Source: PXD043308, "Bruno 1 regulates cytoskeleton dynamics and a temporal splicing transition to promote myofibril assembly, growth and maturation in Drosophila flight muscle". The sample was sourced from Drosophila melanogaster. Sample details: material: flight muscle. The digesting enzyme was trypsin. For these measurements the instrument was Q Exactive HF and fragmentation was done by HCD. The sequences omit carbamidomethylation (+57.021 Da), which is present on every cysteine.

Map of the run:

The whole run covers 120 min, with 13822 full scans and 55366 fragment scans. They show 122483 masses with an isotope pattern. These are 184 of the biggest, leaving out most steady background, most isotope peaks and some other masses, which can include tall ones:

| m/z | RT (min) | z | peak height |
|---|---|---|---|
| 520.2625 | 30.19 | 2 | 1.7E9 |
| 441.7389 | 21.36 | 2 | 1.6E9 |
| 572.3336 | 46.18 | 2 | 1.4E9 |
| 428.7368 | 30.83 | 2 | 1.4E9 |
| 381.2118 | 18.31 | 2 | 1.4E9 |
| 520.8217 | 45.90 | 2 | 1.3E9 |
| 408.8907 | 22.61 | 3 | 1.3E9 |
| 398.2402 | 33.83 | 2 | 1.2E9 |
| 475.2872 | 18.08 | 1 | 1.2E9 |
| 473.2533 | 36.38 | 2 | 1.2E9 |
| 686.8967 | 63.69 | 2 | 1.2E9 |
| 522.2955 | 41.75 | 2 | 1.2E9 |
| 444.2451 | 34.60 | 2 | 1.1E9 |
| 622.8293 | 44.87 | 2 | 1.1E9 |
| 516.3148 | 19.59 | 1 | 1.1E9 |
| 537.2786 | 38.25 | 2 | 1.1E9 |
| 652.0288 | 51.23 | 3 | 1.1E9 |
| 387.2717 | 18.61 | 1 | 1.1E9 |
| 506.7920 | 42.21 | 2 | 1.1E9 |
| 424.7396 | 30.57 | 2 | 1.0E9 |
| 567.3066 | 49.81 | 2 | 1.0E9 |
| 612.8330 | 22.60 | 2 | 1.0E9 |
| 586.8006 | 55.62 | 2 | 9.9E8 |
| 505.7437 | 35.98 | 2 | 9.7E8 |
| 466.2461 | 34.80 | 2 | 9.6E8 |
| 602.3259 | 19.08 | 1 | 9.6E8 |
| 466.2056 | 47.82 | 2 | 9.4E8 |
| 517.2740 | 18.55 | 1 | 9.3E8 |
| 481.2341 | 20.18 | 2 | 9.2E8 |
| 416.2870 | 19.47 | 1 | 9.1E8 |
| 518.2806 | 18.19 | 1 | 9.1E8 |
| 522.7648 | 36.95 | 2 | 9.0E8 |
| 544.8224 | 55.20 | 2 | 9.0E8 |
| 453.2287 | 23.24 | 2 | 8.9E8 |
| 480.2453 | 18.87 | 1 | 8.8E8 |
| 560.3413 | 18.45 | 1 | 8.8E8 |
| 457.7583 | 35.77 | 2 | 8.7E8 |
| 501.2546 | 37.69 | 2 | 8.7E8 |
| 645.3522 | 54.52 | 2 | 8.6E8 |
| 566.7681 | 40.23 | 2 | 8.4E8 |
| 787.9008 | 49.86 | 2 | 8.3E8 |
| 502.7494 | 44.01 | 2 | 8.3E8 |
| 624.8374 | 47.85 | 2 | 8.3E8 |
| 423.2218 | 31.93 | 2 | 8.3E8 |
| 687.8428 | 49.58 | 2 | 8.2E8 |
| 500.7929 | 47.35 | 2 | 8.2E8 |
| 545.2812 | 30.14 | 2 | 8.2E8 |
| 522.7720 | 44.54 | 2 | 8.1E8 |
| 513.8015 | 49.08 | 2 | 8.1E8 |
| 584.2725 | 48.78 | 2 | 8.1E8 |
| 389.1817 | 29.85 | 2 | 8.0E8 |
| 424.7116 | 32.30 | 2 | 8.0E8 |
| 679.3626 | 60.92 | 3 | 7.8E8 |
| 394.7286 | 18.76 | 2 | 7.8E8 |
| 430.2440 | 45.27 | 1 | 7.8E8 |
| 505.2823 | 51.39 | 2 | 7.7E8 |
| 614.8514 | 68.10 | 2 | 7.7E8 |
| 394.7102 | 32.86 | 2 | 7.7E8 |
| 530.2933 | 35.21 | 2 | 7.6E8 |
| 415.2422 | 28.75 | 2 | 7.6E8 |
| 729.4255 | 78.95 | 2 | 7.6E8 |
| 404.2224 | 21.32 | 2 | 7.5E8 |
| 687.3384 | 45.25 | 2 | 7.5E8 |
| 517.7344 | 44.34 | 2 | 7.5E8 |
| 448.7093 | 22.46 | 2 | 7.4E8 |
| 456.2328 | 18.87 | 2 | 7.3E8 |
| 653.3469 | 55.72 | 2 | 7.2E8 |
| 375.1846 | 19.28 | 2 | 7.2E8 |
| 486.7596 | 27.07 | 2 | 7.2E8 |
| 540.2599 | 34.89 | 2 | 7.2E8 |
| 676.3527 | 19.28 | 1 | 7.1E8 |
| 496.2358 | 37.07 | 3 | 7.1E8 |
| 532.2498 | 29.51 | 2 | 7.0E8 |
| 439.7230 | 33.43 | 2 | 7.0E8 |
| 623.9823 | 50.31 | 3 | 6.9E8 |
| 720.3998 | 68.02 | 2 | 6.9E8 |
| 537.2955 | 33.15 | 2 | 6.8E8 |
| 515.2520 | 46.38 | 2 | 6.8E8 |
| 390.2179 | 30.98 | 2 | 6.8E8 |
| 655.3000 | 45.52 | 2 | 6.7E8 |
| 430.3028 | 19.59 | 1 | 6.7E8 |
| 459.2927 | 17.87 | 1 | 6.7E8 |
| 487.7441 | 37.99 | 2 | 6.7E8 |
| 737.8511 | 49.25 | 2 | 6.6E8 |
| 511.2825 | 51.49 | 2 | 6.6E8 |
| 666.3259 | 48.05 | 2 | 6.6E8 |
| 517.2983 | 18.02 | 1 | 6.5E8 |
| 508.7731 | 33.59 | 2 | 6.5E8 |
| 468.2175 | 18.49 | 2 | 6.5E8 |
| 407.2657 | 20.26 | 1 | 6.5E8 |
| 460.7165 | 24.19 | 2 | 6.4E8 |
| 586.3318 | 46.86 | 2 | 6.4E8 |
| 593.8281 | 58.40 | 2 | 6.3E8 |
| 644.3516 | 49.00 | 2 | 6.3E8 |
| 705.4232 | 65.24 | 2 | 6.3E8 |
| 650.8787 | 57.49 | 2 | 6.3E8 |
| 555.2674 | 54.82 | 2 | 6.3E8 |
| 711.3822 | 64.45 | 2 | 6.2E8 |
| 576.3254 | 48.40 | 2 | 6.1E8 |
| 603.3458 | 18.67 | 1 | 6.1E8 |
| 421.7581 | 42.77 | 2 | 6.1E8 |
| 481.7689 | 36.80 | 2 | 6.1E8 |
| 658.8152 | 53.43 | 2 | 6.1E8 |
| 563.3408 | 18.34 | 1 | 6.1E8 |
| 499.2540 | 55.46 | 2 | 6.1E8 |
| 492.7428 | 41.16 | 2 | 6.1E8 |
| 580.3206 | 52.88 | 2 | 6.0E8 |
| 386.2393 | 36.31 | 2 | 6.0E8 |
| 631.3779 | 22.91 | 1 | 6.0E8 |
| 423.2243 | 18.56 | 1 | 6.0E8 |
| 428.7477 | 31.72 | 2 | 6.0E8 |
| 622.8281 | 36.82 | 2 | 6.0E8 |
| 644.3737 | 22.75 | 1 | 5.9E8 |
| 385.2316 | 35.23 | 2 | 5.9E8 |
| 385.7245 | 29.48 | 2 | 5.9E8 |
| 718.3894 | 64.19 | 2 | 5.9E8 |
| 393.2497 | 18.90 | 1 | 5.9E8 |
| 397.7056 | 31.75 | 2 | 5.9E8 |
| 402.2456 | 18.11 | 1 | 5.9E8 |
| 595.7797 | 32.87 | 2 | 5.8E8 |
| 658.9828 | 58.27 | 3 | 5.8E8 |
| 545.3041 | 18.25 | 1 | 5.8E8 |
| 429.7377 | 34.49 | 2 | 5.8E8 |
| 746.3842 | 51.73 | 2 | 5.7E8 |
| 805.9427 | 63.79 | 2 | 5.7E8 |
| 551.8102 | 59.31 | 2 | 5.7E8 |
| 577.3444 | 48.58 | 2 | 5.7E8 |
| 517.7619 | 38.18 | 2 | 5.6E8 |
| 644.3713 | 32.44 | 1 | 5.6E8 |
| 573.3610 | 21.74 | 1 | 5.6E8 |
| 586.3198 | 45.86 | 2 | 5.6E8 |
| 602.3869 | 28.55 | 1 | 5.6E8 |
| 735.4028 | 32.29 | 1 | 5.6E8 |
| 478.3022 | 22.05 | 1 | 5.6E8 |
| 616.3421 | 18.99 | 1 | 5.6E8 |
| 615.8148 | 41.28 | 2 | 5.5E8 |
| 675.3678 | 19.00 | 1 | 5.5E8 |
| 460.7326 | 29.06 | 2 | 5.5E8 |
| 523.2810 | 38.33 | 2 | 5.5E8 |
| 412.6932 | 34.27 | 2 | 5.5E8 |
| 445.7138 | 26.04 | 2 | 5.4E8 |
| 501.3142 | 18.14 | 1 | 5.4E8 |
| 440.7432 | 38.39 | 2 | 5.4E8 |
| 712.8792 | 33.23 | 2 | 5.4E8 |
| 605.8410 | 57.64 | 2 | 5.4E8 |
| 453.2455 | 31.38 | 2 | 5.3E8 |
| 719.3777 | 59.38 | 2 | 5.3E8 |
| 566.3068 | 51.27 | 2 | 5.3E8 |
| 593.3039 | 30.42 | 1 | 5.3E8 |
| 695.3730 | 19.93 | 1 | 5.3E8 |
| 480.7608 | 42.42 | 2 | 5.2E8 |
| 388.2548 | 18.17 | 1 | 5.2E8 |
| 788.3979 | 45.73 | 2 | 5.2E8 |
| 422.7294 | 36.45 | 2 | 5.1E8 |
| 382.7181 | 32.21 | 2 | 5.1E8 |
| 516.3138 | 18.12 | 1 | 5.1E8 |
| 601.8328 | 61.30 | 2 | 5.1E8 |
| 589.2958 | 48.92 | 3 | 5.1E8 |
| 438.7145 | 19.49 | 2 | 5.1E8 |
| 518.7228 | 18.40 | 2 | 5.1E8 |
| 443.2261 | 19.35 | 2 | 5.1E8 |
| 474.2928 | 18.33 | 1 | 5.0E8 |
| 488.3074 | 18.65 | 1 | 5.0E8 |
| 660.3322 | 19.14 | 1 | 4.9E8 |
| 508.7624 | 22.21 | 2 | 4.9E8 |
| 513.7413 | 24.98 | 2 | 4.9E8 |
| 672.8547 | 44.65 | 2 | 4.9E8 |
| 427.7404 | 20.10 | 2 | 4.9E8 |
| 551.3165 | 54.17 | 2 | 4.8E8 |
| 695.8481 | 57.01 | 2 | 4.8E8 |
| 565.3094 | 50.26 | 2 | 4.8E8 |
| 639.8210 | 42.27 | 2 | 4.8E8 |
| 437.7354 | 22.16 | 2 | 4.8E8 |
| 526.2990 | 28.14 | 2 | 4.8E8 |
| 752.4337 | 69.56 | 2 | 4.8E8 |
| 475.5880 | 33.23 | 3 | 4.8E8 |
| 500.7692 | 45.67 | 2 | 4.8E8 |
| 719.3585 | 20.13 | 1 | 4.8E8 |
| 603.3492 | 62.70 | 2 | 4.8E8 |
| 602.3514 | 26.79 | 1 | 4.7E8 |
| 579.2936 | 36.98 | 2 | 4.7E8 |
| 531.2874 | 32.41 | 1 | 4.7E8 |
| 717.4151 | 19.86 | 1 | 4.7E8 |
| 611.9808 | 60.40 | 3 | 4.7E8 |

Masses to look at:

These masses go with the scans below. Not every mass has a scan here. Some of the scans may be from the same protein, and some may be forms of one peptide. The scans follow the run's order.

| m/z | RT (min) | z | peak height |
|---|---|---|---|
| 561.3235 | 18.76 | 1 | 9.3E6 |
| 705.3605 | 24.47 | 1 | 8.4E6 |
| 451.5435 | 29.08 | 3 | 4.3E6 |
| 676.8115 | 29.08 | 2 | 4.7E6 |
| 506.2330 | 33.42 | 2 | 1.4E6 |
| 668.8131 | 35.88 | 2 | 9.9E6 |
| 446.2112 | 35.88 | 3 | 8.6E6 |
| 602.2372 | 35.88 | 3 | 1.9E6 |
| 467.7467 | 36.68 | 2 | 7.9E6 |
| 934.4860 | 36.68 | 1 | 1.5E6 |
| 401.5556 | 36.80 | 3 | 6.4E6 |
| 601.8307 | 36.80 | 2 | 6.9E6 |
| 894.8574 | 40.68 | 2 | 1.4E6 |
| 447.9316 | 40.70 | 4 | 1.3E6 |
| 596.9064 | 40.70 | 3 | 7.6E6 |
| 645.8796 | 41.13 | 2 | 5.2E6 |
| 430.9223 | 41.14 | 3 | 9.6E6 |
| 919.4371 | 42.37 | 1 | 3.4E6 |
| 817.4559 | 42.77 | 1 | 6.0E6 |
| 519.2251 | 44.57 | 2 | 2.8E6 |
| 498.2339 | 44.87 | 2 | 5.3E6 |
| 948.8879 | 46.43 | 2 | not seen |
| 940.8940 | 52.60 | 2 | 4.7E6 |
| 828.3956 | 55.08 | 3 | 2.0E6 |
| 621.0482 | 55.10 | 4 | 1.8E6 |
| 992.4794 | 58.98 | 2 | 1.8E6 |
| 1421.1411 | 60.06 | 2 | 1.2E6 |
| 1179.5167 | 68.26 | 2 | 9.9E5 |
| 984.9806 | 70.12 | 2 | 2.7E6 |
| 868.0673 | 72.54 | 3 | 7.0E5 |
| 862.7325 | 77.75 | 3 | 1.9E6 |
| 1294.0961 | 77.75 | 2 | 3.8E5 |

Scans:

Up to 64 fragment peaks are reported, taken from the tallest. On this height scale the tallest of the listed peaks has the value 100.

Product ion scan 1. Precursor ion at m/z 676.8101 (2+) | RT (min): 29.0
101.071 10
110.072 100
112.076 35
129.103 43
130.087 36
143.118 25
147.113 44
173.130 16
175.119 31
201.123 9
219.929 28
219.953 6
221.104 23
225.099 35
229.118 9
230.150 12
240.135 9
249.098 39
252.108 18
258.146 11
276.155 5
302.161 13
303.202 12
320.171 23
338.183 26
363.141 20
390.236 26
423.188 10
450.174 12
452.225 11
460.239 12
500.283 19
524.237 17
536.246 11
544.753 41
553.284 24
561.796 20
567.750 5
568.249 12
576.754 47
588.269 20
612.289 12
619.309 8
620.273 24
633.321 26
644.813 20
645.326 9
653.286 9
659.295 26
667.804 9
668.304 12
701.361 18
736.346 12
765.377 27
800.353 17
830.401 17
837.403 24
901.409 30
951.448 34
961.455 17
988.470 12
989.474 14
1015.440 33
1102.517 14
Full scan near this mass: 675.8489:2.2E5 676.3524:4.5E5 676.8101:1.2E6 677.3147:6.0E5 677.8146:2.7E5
Proposed peptides:
1. ISHNTFETM[+15.9949]EK [very high]
Protein: Ryanodine receptor (RyR, Q24498)
Interpreted peaks:
147.113  y1
276.155  y2
423.188  y3
524.237  y4
653.286  y5
800.353  y6
901.409  y7
1015.440  y8
576.754  y9^2
620.273  y10^2
201.123  b2
338.183  b3
452.225  b4
553.284  b5
129.103  y1-18
130.087  y1-17
258.146  y2-18
460.239  y4-64
837.403  y7-64
951.448  y8-64
544.753  y9-64^2
567.750  y9-18^2
568.249  y9-17^2
588.269  y10-64^2
320.171  b3-18
536.246  b5-17
173.130  a2
644.813  p-64^2
667.804  p-18^2
668.304  p-17^2
225.099  int. SH
252.108  int. HN
110.072  H immonium

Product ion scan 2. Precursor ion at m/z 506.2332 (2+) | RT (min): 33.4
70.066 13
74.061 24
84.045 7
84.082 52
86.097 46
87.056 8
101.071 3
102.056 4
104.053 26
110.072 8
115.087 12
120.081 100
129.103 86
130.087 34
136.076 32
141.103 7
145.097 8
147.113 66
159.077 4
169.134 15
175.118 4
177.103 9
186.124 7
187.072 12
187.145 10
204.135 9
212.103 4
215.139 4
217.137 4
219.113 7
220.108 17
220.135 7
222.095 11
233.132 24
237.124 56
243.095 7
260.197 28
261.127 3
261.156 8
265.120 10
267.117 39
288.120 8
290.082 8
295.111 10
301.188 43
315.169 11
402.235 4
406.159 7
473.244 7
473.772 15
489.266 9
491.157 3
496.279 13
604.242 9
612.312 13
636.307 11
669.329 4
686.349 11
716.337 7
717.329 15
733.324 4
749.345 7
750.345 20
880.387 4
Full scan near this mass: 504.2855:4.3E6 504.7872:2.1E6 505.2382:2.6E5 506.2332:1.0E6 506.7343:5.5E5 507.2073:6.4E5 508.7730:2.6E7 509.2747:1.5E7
Proposed peptides:
1. GGFNM[+15.9949]NDIK [very high]
Protein: Ryanodine receptor (RyR, Q24498)
Interpreted peaks:
147.113  y1
260.197  y2
489.266  y4
636.307  y5
750.345  y6
129.103  y1-18
130.087  y1-17
686.349  y6-64
733.324  y6-17
880.387  y7-17
87.056  a2
491.157  int. NM[+15.9949]ND
84.082  K-17 immonium
86.097  L/I immonium
104.053  M immonium
120.081  F immonium

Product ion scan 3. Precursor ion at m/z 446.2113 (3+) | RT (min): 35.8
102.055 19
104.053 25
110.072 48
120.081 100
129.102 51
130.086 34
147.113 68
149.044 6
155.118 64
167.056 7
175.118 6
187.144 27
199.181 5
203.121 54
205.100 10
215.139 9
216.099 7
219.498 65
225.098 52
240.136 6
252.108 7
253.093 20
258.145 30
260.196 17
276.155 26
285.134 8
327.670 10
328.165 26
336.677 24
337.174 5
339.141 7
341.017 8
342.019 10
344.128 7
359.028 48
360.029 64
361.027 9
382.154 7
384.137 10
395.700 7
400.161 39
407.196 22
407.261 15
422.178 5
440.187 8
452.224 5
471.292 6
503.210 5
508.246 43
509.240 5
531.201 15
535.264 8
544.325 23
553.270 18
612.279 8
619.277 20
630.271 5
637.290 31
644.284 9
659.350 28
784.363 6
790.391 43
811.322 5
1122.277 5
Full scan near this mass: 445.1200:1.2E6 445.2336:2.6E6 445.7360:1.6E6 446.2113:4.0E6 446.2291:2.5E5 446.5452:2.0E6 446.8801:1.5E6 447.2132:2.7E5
Against scan 1, this peptide measures about 15.99 Da lighter. The peaks in common include scan 1's b4, y1 and y2. Shifted by that mass, divided by the ion's charge: that scan's y3 to 407.196, y4 to 508.246, y5 to 637.290, y6 to 784.363, y10^2 to 612.279.
Proposed peptides:
1. ISHNTFETMEK [very high]
Protein: Ryanodine receptor (RyR, Q24498)
Interpreted peaks:
147.113  y1
276.155  y2
407.196  y3
508.246  y4
637.290  y5
784.363  y6
612.279  y10^2
452.224  b4
553.270  b5
129.102  y1-18
130.086  y1-17
258.145  y2-18
619.277  y5-18
535.264  b5-18
339.141  int. SHN
440.187  int. SHNT
102.055  E immonium
104.053  M immonium
110.072  H immonium
120.081  F immonium
Likely interfering peptide: VMDHFIK/2 at m/z 445.23, with y2 260.196, y4 544.325, b5 630.271, y5 659.350, y6 790.391

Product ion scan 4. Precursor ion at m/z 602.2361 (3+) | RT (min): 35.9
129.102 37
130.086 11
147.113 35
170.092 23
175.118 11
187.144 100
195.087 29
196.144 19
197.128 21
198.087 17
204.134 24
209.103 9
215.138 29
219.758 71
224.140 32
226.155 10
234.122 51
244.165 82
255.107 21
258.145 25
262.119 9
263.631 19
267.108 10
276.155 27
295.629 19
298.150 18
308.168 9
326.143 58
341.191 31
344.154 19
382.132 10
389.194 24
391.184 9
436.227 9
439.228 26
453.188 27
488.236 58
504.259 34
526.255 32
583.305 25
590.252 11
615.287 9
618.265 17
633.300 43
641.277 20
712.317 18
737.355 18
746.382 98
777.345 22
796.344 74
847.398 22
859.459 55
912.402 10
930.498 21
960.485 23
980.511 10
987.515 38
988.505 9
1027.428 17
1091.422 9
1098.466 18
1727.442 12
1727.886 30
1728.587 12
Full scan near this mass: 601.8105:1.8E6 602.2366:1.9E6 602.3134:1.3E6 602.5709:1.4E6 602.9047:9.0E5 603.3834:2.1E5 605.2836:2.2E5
Proposed peptides:
1. NFDEHADAEADHM[+15.9949]MR [low]
2. NFDEHADAEADHMM[+15.9949]R [low]
Protein: Ryanodine receptor (RyR, Q24498)
Interpreted peaks (first sequence):
175.118  y1
453.188  y3
590.252  y4
295.629  y4^2
1091.422  y9
262.119  b2
389.194  y3-64
526.255  y4-64
263.631  y4-64^2
641.277  y5-64
712.317  y6-64
1027.428  y9-64
234.122  a2
Likely interfering peptide: GGTGAIIEYHGK/2 at m/z 601.81, with y1 147.113, y2 204.134, y3 341.191, b5 344.154, y5 633.300, y6 746.382, y7 859.459, y8 930.498, y9 987.515

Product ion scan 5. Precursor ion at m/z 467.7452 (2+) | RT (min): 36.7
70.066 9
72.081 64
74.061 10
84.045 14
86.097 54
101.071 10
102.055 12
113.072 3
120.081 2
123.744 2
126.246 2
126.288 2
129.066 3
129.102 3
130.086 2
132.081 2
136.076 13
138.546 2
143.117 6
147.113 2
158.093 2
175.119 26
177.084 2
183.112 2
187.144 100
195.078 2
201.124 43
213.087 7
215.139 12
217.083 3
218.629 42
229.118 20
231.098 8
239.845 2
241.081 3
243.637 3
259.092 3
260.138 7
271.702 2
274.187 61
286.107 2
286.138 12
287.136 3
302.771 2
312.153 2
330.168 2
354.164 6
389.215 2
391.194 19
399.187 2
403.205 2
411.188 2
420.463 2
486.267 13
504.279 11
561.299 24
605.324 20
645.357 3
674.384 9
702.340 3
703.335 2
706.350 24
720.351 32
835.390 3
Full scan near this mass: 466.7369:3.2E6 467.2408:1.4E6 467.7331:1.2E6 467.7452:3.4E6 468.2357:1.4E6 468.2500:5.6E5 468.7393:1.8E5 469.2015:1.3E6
Proposed peptides:
1. TLDTSLER [high]
Protein: Ryanodine receptor (RyR, Q24498)
Interpreted peaks:
175.119  y1
504.279  y4
605.324  y5
720.351  y6
215.139  b2
330.168  b3
158.093  y1-17
287.136  y2-17
486.267  y4-18
243.637  y4-18^2
702.340  y6-18
703.335  y6-17
312.153  b3-18
74.061  a1
187.144  a2
84.045  E-18 immonium
86.097  L/I immonium
102.055  E immonium
Likely interfering peptide: VEGYPDVR/2 at m/z 467.73, with b2 229.118, y2 274.187, b3 286.138, y3 389.215, y6 706.350, y7 835.390

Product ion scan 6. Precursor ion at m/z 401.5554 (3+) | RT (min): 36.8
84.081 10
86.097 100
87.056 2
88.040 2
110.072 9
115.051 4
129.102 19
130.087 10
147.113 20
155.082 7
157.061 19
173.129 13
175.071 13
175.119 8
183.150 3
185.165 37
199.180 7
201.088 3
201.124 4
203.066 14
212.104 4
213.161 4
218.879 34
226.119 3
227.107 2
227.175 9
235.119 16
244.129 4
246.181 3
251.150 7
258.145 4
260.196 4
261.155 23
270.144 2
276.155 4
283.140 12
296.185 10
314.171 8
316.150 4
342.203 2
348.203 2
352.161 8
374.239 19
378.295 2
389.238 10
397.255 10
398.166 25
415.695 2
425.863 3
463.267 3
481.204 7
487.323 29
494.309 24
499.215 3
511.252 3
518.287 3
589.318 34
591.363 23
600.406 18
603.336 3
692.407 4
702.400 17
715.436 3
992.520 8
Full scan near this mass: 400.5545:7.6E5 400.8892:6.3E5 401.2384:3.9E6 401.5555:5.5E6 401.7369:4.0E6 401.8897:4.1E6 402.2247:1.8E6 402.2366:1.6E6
Proposed peptides:
1. IPGGADTPPHLK [very high]
Protein: Ryanodine receptor (RyR, Q24498)
Interpreted peaks:
147.113  y1
260.196  y2
397.255  y3
494.309  y4
591.363  y5
296.185  y5^2
692.407  y6
992.520  y10
511.252  b6
129.102  y1-18
130.087  y1-17
183.150  a2
212.104  int. PGG
283.140  int. PGGA
348.203  int. PHL
398.166  int. PGGAD
499.215  int. PGGADT
84.081  K-17 immonium
86.097  L/I immonium
88.040  D immonium
110.072  H immonium

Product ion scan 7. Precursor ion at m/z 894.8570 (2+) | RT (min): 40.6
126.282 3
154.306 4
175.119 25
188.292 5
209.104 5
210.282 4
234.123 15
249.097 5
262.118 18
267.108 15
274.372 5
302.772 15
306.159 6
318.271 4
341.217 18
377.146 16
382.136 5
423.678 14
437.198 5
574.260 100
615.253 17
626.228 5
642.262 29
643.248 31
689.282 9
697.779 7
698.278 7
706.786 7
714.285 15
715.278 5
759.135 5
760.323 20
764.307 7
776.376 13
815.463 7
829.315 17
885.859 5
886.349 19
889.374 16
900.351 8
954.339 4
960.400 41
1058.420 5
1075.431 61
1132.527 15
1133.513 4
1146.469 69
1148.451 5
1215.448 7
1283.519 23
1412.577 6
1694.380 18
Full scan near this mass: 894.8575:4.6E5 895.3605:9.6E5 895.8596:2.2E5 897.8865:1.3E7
Proposed peptides:
1. NFDEHADAEADHMMR [very high]
Protein: Ryanodine receptor (RyR, Q24498)
Interpreted peaks:
175.119  y1
306.159  y2
437.198  y3
574.260  y4
689.282  y5
760.323  y6
889.374  y7
960.400  y8
1075.431  y9
1146.469  y10
1283.519  y11
642.262  y11^2
1412.577  y12
706.786  y12^2
764.307  y13^2
262.118  b2
377.146  b3
643.248  b5
714.285  b6
829.315  b7
900.351  b8
1215.448  b11
1058.420  y9-17
697.779  y12-18^2
698.278  y12-17^2
626.228  b5-17
234.123  a2
615.253  a5
885.859  p-18^2
886.349  p-17^2
209.104  int. HA
249.097  int. EH-18
267.108  int. EH
382.136  int. DEH

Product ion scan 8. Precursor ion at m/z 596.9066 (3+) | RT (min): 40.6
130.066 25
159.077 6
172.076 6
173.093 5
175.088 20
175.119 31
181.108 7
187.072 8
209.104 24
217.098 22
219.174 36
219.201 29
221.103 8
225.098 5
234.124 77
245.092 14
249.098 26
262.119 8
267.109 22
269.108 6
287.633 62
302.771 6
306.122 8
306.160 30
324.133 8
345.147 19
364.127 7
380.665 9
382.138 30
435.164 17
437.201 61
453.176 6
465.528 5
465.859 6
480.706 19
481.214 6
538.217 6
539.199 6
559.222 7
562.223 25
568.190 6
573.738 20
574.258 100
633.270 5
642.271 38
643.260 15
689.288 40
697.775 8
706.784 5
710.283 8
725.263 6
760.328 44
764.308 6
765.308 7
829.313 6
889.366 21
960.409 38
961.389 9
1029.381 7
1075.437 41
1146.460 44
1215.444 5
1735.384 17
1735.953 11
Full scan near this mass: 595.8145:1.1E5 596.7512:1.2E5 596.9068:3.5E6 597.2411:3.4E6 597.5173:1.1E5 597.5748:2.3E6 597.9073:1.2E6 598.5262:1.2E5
Same neutral mass as scan 7, in a different charge state and at about the same time. Recurring here: that scan's y6, y7, y8, y9, y10, y11^2, y12^2 and y13^2.
Proposed peptides:
1. NFDEHADAEADHMMR [very high]
Protein: Ryanodine receptor (RyR, Q24498)
Interpreted peaks:
175.119  y1
306.160  y2
437.201  y3
574.258  y4
287.633  y4^2
689.288  y5
345.147  y5^2
760.328  y6
380.665  y6^2
889.366  y7
960.409  y8
480.706  y8^2
1075.437  y9
538.217  y9^2
1146.460  y10
573.738  y10^2
642.271  y11^2
706.784  y12^2
764.308  y13^2
262.119  b2
829.313  b7
1029.381  b9
1215.444  b11
633.270  y11-18^2
697.775  y12-18^2
245.092  b2-17
234.124  a2
159.077  int. AD-28
181.108  int. HA-28
187.072  int. AD
209.104  int. HA
249.098  int. EH-18
267.109  int. EH
269.108  int. HM
324.133  int. HAD
364.127  int. DEH-18
382.138  int. DEH
453.176  int. DEHA

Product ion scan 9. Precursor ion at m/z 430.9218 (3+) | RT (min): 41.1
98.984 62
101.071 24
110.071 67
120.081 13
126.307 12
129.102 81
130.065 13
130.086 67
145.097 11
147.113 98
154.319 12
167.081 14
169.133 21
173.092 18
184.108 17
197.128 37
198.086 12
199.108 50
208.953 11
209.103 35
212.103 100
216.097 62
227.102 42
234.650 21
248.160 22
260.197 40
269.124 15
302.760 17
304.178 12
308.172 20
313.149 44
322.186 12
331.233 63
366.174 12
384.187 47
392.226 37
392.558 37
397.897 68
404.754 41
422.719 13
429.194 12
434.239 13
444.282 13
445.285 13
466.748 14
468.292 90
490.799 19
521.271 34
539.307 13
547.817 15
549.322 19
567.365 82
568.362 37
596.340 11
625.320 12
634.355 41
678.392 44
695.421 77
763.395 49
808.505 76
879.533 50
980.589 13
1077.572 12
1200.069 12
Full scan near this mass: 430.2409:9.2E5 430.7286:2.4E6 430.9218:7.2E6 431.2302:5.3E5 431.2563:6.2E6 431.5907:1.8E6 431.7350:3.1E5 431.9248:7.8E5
Proposed peptides:
1. VPNTALQVHALK [very high]
Protein: Ryanodine receptor (RyR, Q24498)
Interpreted peaks:
147.113  y1
260.197  y2
331.233  y3
468.292  y4
234.650  y4^2
567.365  y5
695.421  y6
808.505  y7
404.754  y7^2
879.533  y8
980.589  y9
490.799  y9^2
547.817  y10^2
397.897  y11^3
197.128  b2
596.340  b6
129.102  y1-18
130.086  y1-17
678.392  y6-17
539.307  y10-17^2
169.133  a2
145.097  int. TA-28
173.092  int. TA
184.108  int. PN-28
198.086  int. NT-18
209.103  int. HA
212.103  int. PN
216.097  int. NT
308.172  int. VHA
313.149  int. PNT
322.186  int. HAL
384.187  int. PNTA
101.071  Q immonium
110.071  H immonium

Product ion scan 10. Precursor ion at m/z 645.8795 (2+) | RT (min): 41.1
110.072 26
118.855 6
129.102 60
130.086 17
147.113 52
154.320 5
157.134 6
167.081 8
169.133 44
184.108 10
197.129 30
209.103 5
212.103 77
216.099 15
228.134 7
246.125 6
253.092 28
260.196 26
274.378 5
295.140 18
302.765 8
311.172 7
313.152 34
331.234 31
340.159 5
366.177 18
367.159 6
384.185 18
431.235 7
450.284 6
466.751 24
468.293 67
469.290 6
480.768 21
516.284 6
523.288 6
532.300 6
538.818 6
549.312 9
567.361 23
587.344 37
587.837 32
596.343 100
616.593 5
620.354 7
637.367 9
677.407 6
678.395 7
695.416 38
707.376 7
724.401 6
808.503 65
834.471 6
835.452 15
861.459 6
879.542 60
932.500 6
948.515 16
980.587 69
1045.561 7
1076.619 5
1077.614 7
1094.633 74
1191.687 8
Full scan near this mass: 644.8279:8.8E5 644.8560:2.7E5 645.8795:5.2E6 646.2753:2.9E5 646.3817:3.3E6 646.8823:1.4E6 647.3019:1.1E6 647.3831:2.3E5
The same neutral mass as scan 9, in a different charge state and at about the same time. The peaks in common include scan 9's y2, y3, y4, y5, y6, y7, y8 and y9.
Proposed peptides:
1. VPNTALQVHALK [very high]
Protein: Ryanodine receptor (RyR, Q24498)
Interpreted peaks:
147.113  y1
260.196  y2
331.234  y3
468.293  y4
567.361  y5
695.416  y6
808.503  y7
879.542  y8
980.587  y9
1094.633  y10
1191.687  y11
197.129  b2
311.172  b3
596.343  b6
724.401  b7
480.768  b9^2
516.284  b10^2
129.102  y1-18
130.086  y1-17
450.284  y4-18
678.395  y6-17
1076.619  y10-18
1077.614  y10-17
538.818  y10-18^2
587.344  y11-18^2
587.837  y11-17^2
707.376  b7-17
169.133  a2
637.367  p-17^2
184.108  int. PN-28
209.103  int. HA
212.103  int. PN
216.099  int. NT
228.134  int. QV
295.140  int. PNT-18
313.152  int. PNT
384.185  int. PNTA
110.072  H immonium

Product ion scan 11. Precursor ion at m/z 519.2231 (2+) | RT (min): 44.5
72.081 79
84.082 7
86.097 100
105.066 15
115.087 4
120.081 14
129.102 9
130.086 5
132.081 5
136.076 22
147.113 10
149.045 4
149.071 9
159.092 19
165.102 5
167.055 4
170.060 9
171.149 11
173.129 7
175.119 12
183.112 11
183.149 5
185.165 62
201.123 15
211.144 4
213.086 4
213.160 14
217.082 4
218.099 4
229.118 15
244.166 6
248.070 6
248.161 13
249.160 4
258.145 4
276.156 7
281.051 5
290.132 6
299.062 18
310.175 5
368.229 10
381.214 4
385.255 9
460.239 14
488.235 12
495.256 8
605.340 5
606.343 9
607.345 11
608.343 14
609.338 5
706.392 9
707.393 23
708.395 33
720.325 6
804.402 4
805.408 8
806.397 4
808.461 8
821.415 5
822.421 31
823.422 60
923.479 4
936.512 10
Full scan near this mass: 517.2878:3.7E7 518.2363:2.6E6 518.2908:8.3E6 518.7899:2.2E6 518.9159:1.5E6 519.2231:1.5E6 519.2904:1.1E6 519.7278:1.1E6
Proposed peptides:
1. WMMEPDTK [moderate]
Protein: Ryanodine receptor (RyR, Q24498), if the peptide is right
Interpreted peaks:
147.113  y1
248.161  y2
460.239  y4
720.325  y6
129.102  y1-18
130.086  y1-17
290.132  a2
84.082  K-17 immonium
159.092  W immonium

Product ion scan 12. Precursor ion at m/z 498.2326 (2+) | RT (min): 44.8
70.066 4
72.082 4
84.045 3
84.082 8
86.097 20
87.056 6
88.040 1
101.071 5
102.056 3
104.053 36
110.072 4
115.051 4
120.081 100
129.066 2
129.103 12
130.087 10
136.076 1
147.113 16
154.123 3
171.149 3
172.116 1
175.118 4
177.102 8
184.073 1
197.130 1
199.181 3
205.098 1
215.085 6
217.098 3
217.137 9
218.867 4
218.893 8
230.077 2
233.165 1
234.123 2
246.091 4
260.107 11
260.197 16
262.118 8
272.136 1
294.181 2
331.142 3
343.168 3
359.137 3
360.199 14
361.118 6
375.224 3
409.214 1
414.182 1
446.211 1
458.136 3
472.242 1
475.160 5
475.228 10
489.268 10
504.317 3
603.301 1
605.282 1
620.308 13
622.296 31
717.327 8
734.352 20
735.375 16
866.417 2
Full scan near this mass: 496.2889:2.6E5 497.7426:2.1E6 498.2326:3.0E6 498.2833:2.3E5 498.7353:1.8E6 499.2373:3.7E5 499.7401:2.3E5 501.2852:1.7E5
Compared with scan 2, this peptide measures about 16.00 Da lighter. The peaks in common include scan 2's y1, y2 and y4. Shifted by that mass: scan 2's y5 to 620.308, y6 to 734.352.
Proposed peptides:
1. GGFNMNDIK [very high]
Protein: Ryanodine receptor (RyR, Q24498)
Interpreted peaks:
147.113  y1
260.197  y2
375.224  y3
489.268  y4
620.308  y5
734.352  y6
115.051  b2
262.118  b3
129.103  y1-18
130.087  y1-17
472.242  y4-17
717.327  y6-17
359.137  b4-17
87.056  a2
234.123  a3
177.102  int. GF-28
205.098  int. GF
230.077  int. ND
246.091  int. NM
361.118  int. MND
475.160  int. NMND
84.082  K-17 immonium
86.097  L/I immonium
88.040  D immonium
104.053  M immonium
120.081  F immonium

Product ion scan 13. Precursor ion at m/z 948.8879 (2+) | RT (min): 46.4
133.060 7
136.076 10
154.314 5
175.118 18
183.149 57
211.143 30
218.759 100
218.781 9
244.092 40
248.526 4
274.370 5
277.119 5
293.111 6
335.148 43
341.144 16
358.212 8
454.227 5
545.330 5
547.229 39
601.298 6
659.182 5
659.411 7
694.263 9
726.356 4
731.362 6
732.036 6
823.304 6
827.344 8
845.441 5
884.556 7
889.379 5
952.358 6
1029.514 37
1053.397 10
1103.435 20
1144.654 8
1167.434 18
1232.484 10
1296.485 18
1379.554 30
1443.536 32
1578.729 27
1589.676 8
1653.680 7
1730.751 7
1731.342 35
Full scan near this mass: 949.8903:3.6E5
Proposed peptides:
1. DQPIFENTEEM[+15.9949]PDCR [very high]
Protein: Ryanodine receptor (RyR, Q24498)
Interpreted peaks:
175.118  y1
335.148  y2
547.229  y4
694.263  y5
823.304  y6
1053.397  y8
1167.434  y9
1296.485  y10
1443.536  y11
1653.680  y13
827.344  y13^2
244.092  b2
341.144  b3
454.227  b4
601.298  b5
1103.435  y9-64
1232.484  y10-64
1379.554  y11-64
1589.676  y13-64
358.212  int. PIF

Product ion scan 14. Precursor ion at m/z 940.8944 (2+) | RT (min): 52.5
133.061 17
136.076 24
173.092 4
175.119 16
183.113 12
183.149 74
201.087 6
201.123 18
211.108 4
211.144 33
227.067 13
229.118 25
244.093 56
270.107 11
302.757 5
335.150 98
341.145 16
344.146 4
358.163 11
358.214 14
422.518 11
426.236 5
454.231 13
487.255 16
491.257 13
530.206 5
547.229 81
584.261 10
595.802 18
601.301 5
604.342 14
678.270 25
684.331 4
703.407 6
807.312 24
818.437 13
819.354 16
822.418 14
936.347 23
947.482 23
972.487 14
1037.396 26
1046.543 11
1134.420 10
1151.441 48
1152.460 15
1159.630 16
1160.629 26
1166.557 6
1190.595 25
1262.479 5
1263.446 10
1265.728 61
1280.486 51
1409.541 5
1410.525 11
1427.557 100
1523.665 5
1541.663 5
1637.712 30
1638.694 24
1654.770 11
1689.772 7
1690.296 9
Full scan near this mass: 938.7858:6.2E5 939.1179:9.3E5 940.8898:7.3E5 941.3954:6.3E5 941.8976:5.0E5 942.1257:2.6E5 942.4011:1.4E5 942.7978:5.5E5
Compared with scan 13, the neutral mass is about 15.99 Da lighter. The peaks in common include scan 13's b2, b3, b4, b5, y1, y2 and y4. Moved by the same mass: scan 13's y5 to 678.270, y6 to 807.312, y8 to 1037.396, y9 to 1151.441, y10 to 1280.486.
Proposed peptides:
1. DQPIFENTEEMPDCR [very high]
Protein: Ryanodine receptor (RyR, Q24498)
Interpreted peaks:
175.119  y1
335.150  y2
547.229  y4
678.270  y5
807.312  y6
936.347  y7
1037.396  y8
1151.441  y9
1280.486  y10
1427.557  y11
1637.712  y13
819.354  y13^2
244.093  b2
341.145  b3
454.231  b4
601.301  b5
530.206  y4-17
1134.420  y9-17
1262.479  y10-18
1263.446  y10-17
1409.541  y11-18
1410.525  y11-17
227.067  b2-17
426.236  a4
183.149  int. PI-28
211.144  int. PI
358.214  int. PIF
487.255  int. PIFE

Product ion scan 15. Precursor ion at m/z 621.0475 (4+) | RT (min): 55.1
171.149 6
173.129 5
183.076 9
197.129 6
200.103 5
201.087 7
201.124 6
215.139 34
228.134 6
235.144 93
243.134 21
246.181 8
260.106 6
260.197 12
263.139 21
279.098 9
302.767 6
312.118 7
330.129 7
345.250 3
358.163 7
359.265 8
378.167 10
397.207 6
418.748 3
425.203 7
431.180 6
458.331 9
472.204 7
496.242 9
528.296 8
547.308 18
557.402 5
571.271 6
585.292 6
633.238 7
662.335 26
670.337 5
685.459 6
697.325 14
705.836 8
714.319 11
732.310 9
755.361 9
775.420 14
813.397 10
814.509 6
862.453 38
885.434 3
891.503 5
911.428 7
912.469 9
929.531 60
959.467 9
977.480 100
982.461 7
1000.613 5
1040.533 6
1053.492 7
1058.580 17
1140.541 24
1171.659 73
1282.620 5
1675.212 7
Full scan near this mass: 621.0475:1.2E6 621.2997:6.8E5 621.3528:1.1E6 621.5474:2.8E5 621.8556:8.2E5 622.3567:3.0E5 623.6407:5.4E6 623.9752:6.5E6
Proposed peptides:
1. EAEIAAQMQVQTQAAHMDHMLK [high]
Protein: Ryanodine receptor (RyR, Q24498)
Interpreted peaks:
260.197  y2
528.296  y4
911.428  y7
982.461  y8
1053.492  y9
1282.620  y11
705.836  y12^2
755.361  y13^2
201.087  b2
330.129  b3
585.292  b6
697.325  y12-17^2
183.076  b2-18
312.118  b3-18
425.203  b4-18
496.242  b5-18

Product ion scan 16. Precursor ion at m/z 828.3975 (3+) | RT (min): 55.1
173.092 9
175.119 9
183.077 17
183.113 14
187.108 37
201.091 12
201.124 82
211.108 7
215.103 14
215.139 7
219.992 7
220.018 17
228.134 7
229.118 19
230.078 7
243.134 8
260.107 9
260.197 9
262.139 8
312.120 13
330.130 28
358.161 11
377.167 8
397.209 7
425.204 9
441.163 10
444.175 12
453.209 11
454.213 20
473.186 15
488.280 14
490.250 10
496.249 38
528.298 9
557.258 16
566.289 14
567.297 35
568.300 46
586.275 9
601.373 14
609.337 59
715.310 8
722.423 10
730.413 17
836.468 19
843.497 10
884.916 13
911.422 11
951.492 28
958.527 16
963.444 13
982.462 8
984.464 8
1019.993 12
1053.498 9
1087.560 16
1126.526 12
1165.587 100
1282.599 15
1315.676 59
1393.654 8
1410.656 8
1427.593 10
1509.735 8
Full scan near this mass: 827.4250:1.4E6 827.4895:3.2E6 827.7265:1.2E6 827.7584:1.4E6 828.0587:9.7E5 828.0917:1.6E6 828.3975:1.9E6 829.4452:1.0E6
Proposed peptides:
1. EAEIAAQMQVQTQAAHMDHMLK with an M+2 precursor [very high]
Protein: Ryanodine receptor (RyR, Q24498)
Interpreted peaks:
260.197  y2
528.298  y4
911.422  y7
982.462  y8
1053.498  y9
1282.599  y11
1410.656  y12
1509.735  y13
884.916  y15^2
984.464  y17^2
1019.993  y18^2
201.091  b2
330.130  b3
1393.654  y12-17
183.077  b2-18
312.120  b3-18
425.204  b4-18
173.092  a2

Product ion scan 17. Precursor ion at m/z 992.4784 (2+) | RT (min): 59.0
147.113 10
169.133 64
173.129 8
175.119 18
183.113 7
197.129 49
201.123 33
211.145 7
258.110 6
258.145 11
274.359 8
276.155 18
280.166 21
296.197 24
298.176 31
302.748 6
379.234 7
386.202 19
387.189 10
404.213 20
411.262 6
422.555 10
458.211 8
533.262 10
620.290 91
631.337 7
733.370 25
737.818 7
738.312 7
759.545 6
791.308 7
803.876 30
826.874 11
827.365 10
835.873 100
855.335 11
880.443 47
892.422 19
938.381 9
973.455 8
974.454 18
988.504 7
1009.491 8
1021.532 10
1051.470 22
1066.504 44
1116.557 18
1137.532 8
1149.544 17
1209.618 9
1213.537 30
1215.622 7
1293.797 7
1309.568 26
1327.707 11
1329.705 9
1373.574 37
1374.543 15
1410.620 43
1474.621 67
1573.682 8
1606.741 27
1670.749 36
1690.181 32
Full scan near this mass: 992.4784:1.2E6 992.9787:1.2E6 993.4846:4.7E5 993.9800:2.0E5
Proposed peptides:
1. LSLPVTCM[+15.9949]GEFISEQEK [very high]
Protein: Ryanodine receptor (RyR, Q24498)
Interpreted peaks:
147.113  y1
276.155  y2
404.213  y3
533.262  y4
620.290  y5
733.370  y6
880.443  y7
1009.491  y8
1066.504  y9
1213.537  y10
1373.574  y11
1474.621  y12
737.818  y12^2
1573.682  y13
1670.749  y14
835.873  y14^2
892.422  y15^2
201.123  b2
411.262  b4
258.145  y2-18
386.202  y3-18
387.189  y3-17
1149.544  y10-64
1309.568  y11-64
1410.620  y12-64
1606.741  y14-64
803.876  y14-64^2
826.874  y14-18^2
827.365  y14-17^2
183.113  b2-18
296.197  b3-18
173.129  a2
169.133  int. PV-28
197.129  int. PV
211.145  int. LP
258.110  int. EQ
280.166  int. SLP-18
298.176  int. SLP
458.211  int. PVTC

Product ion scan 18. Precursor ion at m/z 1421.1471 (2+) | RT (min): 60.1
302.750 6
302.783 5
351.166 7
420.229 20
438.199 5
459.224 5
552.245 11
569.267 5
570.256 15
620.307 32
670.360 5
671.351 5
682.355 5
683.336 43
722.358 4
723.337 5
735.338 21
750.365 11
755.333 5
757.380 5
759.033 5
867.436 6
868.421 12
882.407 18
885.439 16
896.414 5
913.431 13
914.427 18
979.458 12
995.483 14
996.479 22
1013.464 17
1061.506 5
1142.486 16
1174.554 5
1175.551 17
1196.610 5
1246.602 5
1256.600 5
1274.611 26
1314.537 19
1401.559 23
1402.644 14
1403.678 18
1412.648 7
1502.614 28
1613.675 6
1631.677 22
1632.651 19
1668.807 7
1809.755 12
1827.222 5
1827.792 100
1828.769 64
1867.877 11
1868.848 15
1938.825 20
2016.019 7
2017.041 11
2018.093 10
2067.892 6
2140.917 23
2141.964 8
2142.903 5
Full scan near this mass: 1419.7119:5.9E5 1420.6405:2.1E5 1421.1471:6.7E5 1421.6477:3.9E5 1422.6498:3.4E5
Proposed peptides:
1. QLSGSNLGQQPVETSGDEMFDAECLK with an M+1 precursor [very high]
Protein: Ryanodine receptor (RyR, Q24498)
Interpreted peaks:
420.229  y3
620.307  y5
735.338  y6
882.407  y7
1142.486  y9
1314.537  y11
1401.559  y12
1502.614  y13
1631.677  y14
1827.792  y16
2140.917  y19
757.380  b8
885.439  b9
1613.675  y14-18
1809.755  y16-18
1938.825  y17-17
569.267  b6-18
570.256  b6-17
682.355  b7-18
683.336  b7-17
867.436  b9-18
868.421  b9-17
995.483  b10-18
996.479  b10-17

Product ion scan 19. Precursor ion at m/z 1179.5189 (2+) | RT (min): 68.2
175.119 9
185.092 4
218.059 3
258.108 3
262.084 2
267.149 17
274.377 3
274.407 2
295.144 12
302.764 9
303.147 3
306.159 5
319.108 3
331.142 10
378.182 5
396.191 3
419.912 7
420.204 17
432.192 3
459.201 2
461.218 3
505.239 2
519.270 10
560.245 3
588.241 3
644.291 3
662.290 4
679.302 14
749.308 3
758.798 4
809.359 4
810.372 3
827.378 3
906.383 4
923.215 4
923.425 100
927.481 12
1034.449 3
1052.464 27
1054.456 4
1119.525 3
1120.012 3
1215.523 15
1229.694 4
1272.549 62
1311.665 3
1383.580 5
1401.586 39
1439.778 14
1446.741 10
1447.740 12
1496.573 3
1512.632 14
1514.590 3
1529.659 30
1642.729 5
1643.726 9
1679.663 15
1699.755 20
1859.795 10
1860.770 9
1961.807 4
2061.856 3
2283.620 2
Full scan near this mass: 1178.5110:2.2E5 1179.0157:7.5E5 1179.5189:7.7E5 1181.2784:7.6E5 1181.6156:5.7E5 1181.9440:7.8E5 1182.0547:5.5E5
Proposed peptides:
1. FFTTCGLQEGYEPFCVNMR with an M+2 precursor [very high]
Protein: Ryanodine receptor (RyR, Q24498)
Interpreted peaks:
175.119  y1
306.159  y2
420.204  y3
519.270  y4
679.302  y5
923.425  y7
1052.464  y8
1215.523  y9
1272.549  y10
1401.586  y11
1529.659  y12
1642.729  y13
1699.755  y14
1859.795  y15
2061.856  y17
295.144  b2
396.191  b3
827.378  b7
906.383  y7-17
1034.449  y8-18
1383.580  y11-18
378.182  b3-18
809.359  b7-18
1512.632  b13-18
267.149  a2
218.059  int. CG
258.108  int. QE
262.084  int. TC
319.108  int. TCG
331.142  int. CGL
432.192  int. TCGL
459.201  int. CGLQ
749.308  int. PFCVNM
1643.726  y13 13C

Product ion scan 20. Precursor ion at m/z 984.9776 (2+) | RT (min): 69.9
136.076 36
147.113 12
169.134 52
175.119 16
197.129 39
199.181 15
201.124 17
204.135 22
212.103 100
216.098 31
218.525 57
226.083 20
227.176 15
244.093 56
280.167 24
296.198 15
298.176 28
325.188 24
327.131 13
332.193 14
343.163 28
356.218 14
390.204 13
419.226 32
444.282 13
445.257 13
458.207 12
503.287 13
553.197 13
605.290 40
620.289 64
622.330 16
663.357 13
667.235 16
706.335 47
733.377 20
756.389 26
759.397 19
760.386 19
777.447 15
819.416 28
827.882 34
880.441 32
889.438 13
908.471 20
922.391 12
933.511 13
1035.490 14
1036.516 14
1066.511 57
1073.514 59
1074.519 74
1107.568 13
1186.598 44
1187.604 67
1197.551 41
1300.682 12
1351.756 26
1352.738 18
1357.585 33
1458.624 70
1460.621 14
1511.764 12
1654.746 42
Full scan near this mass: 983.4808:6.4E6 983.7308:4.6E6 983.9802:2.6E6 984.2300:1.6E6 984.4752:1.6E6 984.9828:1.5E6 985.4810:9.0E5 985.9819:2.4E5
Proposed peptides:
1. LSLPVTCMGEFISEQEK with an M+1 precursor [very high]
Protein: Ryanodine receptor (RyR, Q24498)
Interpreted peaks:
147.113  y1
620.289  y5
733.377  y6
880.441  y7
1066.511  y9
1197.551  y10
1357.585  y11
1458.624  y12
1654.746  y14
827.882  y14^2
201.124  b2
296.198  b3-18
280.167  int. SLP-18
298.176  int. SLP
390.204  int. EFI
458.207  int. PVTC

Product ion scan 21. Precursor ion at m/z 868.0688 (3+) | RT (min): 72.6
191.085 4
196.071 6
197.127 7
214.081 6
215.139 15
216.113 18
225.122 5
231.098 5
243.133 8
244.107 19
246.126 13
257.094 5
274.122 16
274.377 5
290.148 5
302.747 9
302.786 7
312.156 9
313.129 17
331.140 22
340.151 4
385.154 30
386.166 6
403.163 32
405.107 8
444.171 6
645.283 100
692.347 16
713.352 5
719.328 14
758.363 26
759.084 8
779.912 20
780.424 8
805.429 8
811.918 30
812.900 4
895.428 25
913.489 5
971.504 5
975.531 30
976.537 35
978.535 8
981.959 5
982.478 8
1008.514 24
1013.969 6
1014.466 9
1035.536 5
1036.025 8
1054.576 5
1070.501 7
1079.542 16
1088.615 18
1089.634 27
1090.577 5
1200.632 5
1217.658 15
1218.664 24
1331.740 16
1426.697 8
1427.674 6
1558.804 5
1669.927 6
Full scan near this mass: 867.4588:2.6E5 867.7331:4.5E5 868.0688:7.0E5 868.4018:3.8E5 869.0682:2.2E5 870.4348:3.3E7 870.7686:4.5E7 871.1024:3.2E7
Proposed peptides:
1. GWSMLCEDPVSM[+15.9949]LALHIPEEDR with an M+1 precursor [very high]
Protein: Ryanodine receptor (RyR, Q24498)
Interpreted peaks:
290.148  y2
645.283  y5
758.363  y6
895.428  y7
1008.514  y8
1079.542  y9
1426.697  y12
811.918  y14^2
1013.969  y17^2
1070.501  y18^2
244.107  b2
331.140  b3
779.912  y14-64^2
981.959  y17-64^2
313.129  b3-18
444.171  b4-18
216.113  a2
312.156  int. DPV
385.154  int. LCE-18
403.163  int. LCE
405.107  int. CED
1014.466  y17^2 13C

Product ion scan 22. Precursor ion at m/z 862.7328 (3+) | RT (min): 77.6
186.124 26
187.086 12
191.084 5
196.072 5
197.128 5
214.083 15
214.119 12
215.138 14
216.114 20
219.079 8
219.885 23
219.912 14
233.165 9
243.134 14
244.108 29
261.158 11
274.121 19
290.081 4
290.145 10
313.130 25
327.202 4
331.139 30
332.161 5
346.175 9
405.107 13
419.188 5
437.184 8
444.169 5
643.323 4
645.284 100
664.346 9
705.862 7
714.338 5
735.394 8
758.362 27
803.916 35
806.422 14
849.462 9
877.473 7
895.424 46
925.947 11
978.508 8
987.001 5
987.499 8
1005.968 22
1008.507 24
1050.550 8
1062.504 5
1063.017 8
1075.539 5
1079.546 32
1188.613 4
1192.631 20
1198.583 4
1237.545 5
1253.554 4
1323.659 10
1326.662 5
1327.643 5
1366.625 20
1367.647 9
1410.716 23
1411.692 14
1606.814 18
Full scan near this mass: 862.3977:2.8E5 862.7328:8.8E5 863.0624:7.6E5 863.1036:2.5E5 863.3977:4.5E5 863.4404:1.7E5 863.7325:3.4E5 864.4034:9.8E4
Proposed peptides:
1. GWSMLCEDPVSMLALHIPEEDR with an M+1 precursor [very high]
Protein: Ryanodine receptor (RyR, Q24498)
Interpreted peaks:
290.145  y2
419.188  y3
645.284  y5
758.362  y6
895.424  y7
1008.507  y8
1079.546  y9
1192.631  y10
1323.659  y11
1606.814  y14
803.916  y14^2
925.947  y16^2
1005.968  y17^2
1062.504  y18^2
244.108  b2
331.139  b3
313.130  b3-18
444.169  b4-18
216.114  a2
191.084  int. SM-28
197.128  int. PV
219.079  int. SM
274.121  int. LC
290.081  int. CE
332.161  int. SML
405.107  int. CED

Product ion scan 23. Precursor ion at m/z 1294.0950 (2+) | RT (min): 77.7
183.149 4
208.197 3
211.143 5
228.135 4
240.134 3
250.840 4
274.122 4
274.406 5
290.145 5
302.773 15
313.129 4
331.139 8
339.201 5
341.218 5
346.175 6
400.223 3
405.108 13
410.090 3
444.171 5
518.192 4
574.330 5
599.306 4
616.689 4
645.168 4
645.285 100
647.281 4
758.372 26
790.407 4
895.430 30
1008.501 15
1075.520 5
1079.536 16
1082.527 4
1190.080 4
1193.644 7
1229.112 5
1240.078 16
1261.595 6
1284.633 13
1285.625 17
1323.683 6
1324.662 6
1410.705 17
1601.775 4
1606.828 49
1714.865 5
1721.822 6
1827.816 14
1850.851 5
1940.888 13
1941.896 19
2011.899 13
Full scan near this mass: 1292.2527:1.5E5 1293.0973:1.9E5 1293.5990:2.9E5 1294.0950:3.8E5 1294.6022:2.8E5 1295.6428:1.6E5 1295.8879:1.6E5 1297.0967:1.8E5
Proposed peptides:
1. GWSMLCEDPVSMLALHIPEEDR with an M+2 precursor [very high]
Protein: Ryanodine receptor (RyR, Q24498)
Interpreted peaks:
290.145  y2
645.285  y5
758.372  y6
895.430  y7
1008.501  y8
1079.536  y9
1323.683  y11
1410.705  y12
1606.828  y14
1721.822  y15
331.139  b3
1827.816  b16
1940.888  b17
313.129  b3-18
444.171  b4-18
183.149  int. IP-28
211.143  int. IP
274.122  int. LC
405.108  int. CED
518.192  int. LCED
1941.896  b17 13C

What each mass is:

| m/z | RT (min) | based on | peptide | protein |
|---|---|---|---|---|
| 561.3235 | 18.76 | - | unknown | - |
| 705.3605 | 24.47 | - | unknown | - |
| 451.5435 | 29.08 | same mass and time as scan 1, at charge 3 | ISHNTFETM[+15.9949]EK | RyR |
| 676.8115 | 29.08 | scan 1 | ISHNTFETM[+15.9949]EK | RyR |
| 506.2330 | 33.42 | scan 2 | GGFNM[+15.9949]NDIK | RyR |
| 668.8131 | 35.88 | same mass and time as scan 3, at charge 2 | ISHNTFETMEK | RyR |
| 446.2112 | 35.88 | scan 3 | ISHNTFETMEK | RyR |
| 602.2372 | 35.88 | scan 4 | NFDEHADAEADHM[+15.9949]MR (site uncertain) | RyR |
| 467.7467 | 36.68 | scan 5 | TLDTSLER | RyR |
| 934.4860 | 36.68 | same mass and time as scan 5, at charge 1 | TLDTSLER | RyR |
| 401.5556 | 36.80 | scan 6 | IPGGADTPPHLK | RyR |
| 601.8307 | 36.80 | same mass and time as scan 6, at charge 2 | IPGGADTPPHLK | RyR |
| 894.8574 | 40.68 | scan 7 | NFDEHADAEADHMMR | RyR |
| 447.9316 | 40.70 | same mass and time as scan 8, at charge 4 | NFDEHADAEADHMMR | RyR |
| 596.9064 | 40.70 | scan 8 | NFDEHADAEADHMMR | RyR |
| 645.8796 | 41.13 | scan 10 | VPNTALQVHALK | RyR |
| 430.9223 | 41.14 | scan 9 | VPNTALQVHALK | RyR |
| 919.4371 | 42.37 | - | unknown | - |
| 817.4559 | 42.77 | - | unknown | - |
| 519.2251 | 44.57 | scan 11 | WMMEPDTK (uncertain) | RyR, if the peptide is right |
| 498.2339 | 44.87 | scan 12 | GGFNMNDIK | RyR |
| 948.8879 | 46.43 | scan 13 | DQPIFENTEEM[+15.9949]PDCR | RyR |
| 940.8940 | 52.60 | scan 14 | DQPIFENTEEMPDCR | RyR |
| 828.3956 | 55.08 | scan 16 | EAEIAAQMQVQTQAAHMDHMLK with an M+2 precursor | RyR |
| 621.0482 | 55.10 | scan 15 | EAEIAAQMQVQTQAAHMDHMLK | RyR |
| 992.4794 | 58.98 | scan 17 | LSLPVTCM[+15.9949]GEFISEQEK | RyR |
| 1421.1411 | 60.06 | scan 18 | QLSGSNLGQQPVETSGDEMFDAECLK with an M+1 precursor | RyR |
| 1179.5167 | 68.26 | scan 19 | FFTTCGLQEGYEPFCVNMR with an M+2 precursor | RyR |
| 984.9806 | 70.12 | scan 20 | LSLPVTCMGEFISEQEK with an M+1 precursor | RyR |
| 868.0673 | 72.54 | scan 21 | GWSMLCEDPVSM[+15.9949]LALHIPEEDR with an M+1 precursor | RyR |
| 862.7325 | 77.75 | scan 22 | GWSMLCEDPVSMLALHIPEEDR with an M+1 precursor | RyR |
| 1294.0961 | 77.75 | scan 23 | GWSMLCEDPVSMLALHIPEEDR with an M+2 precursor | RyR |

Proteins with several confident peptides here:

- Scans 1, 2, 3, 4, 5, 6, 7, 8, 9, 10, 12, 13, 14, 15, 16, 17, 18, 19, 20, 21, 22 and 23: 12 peptides of Ryanodine receptor (RyR, Q24498). These scans cover residues 1221-1239, 1249-1263, 1269-1291, 1299-1315, 1332-1362, 1367-1381, 1455-1462, 1502-1527, 1710-1721 and 1727-1748 of its 5127 residues. Scan 11 may belong here too.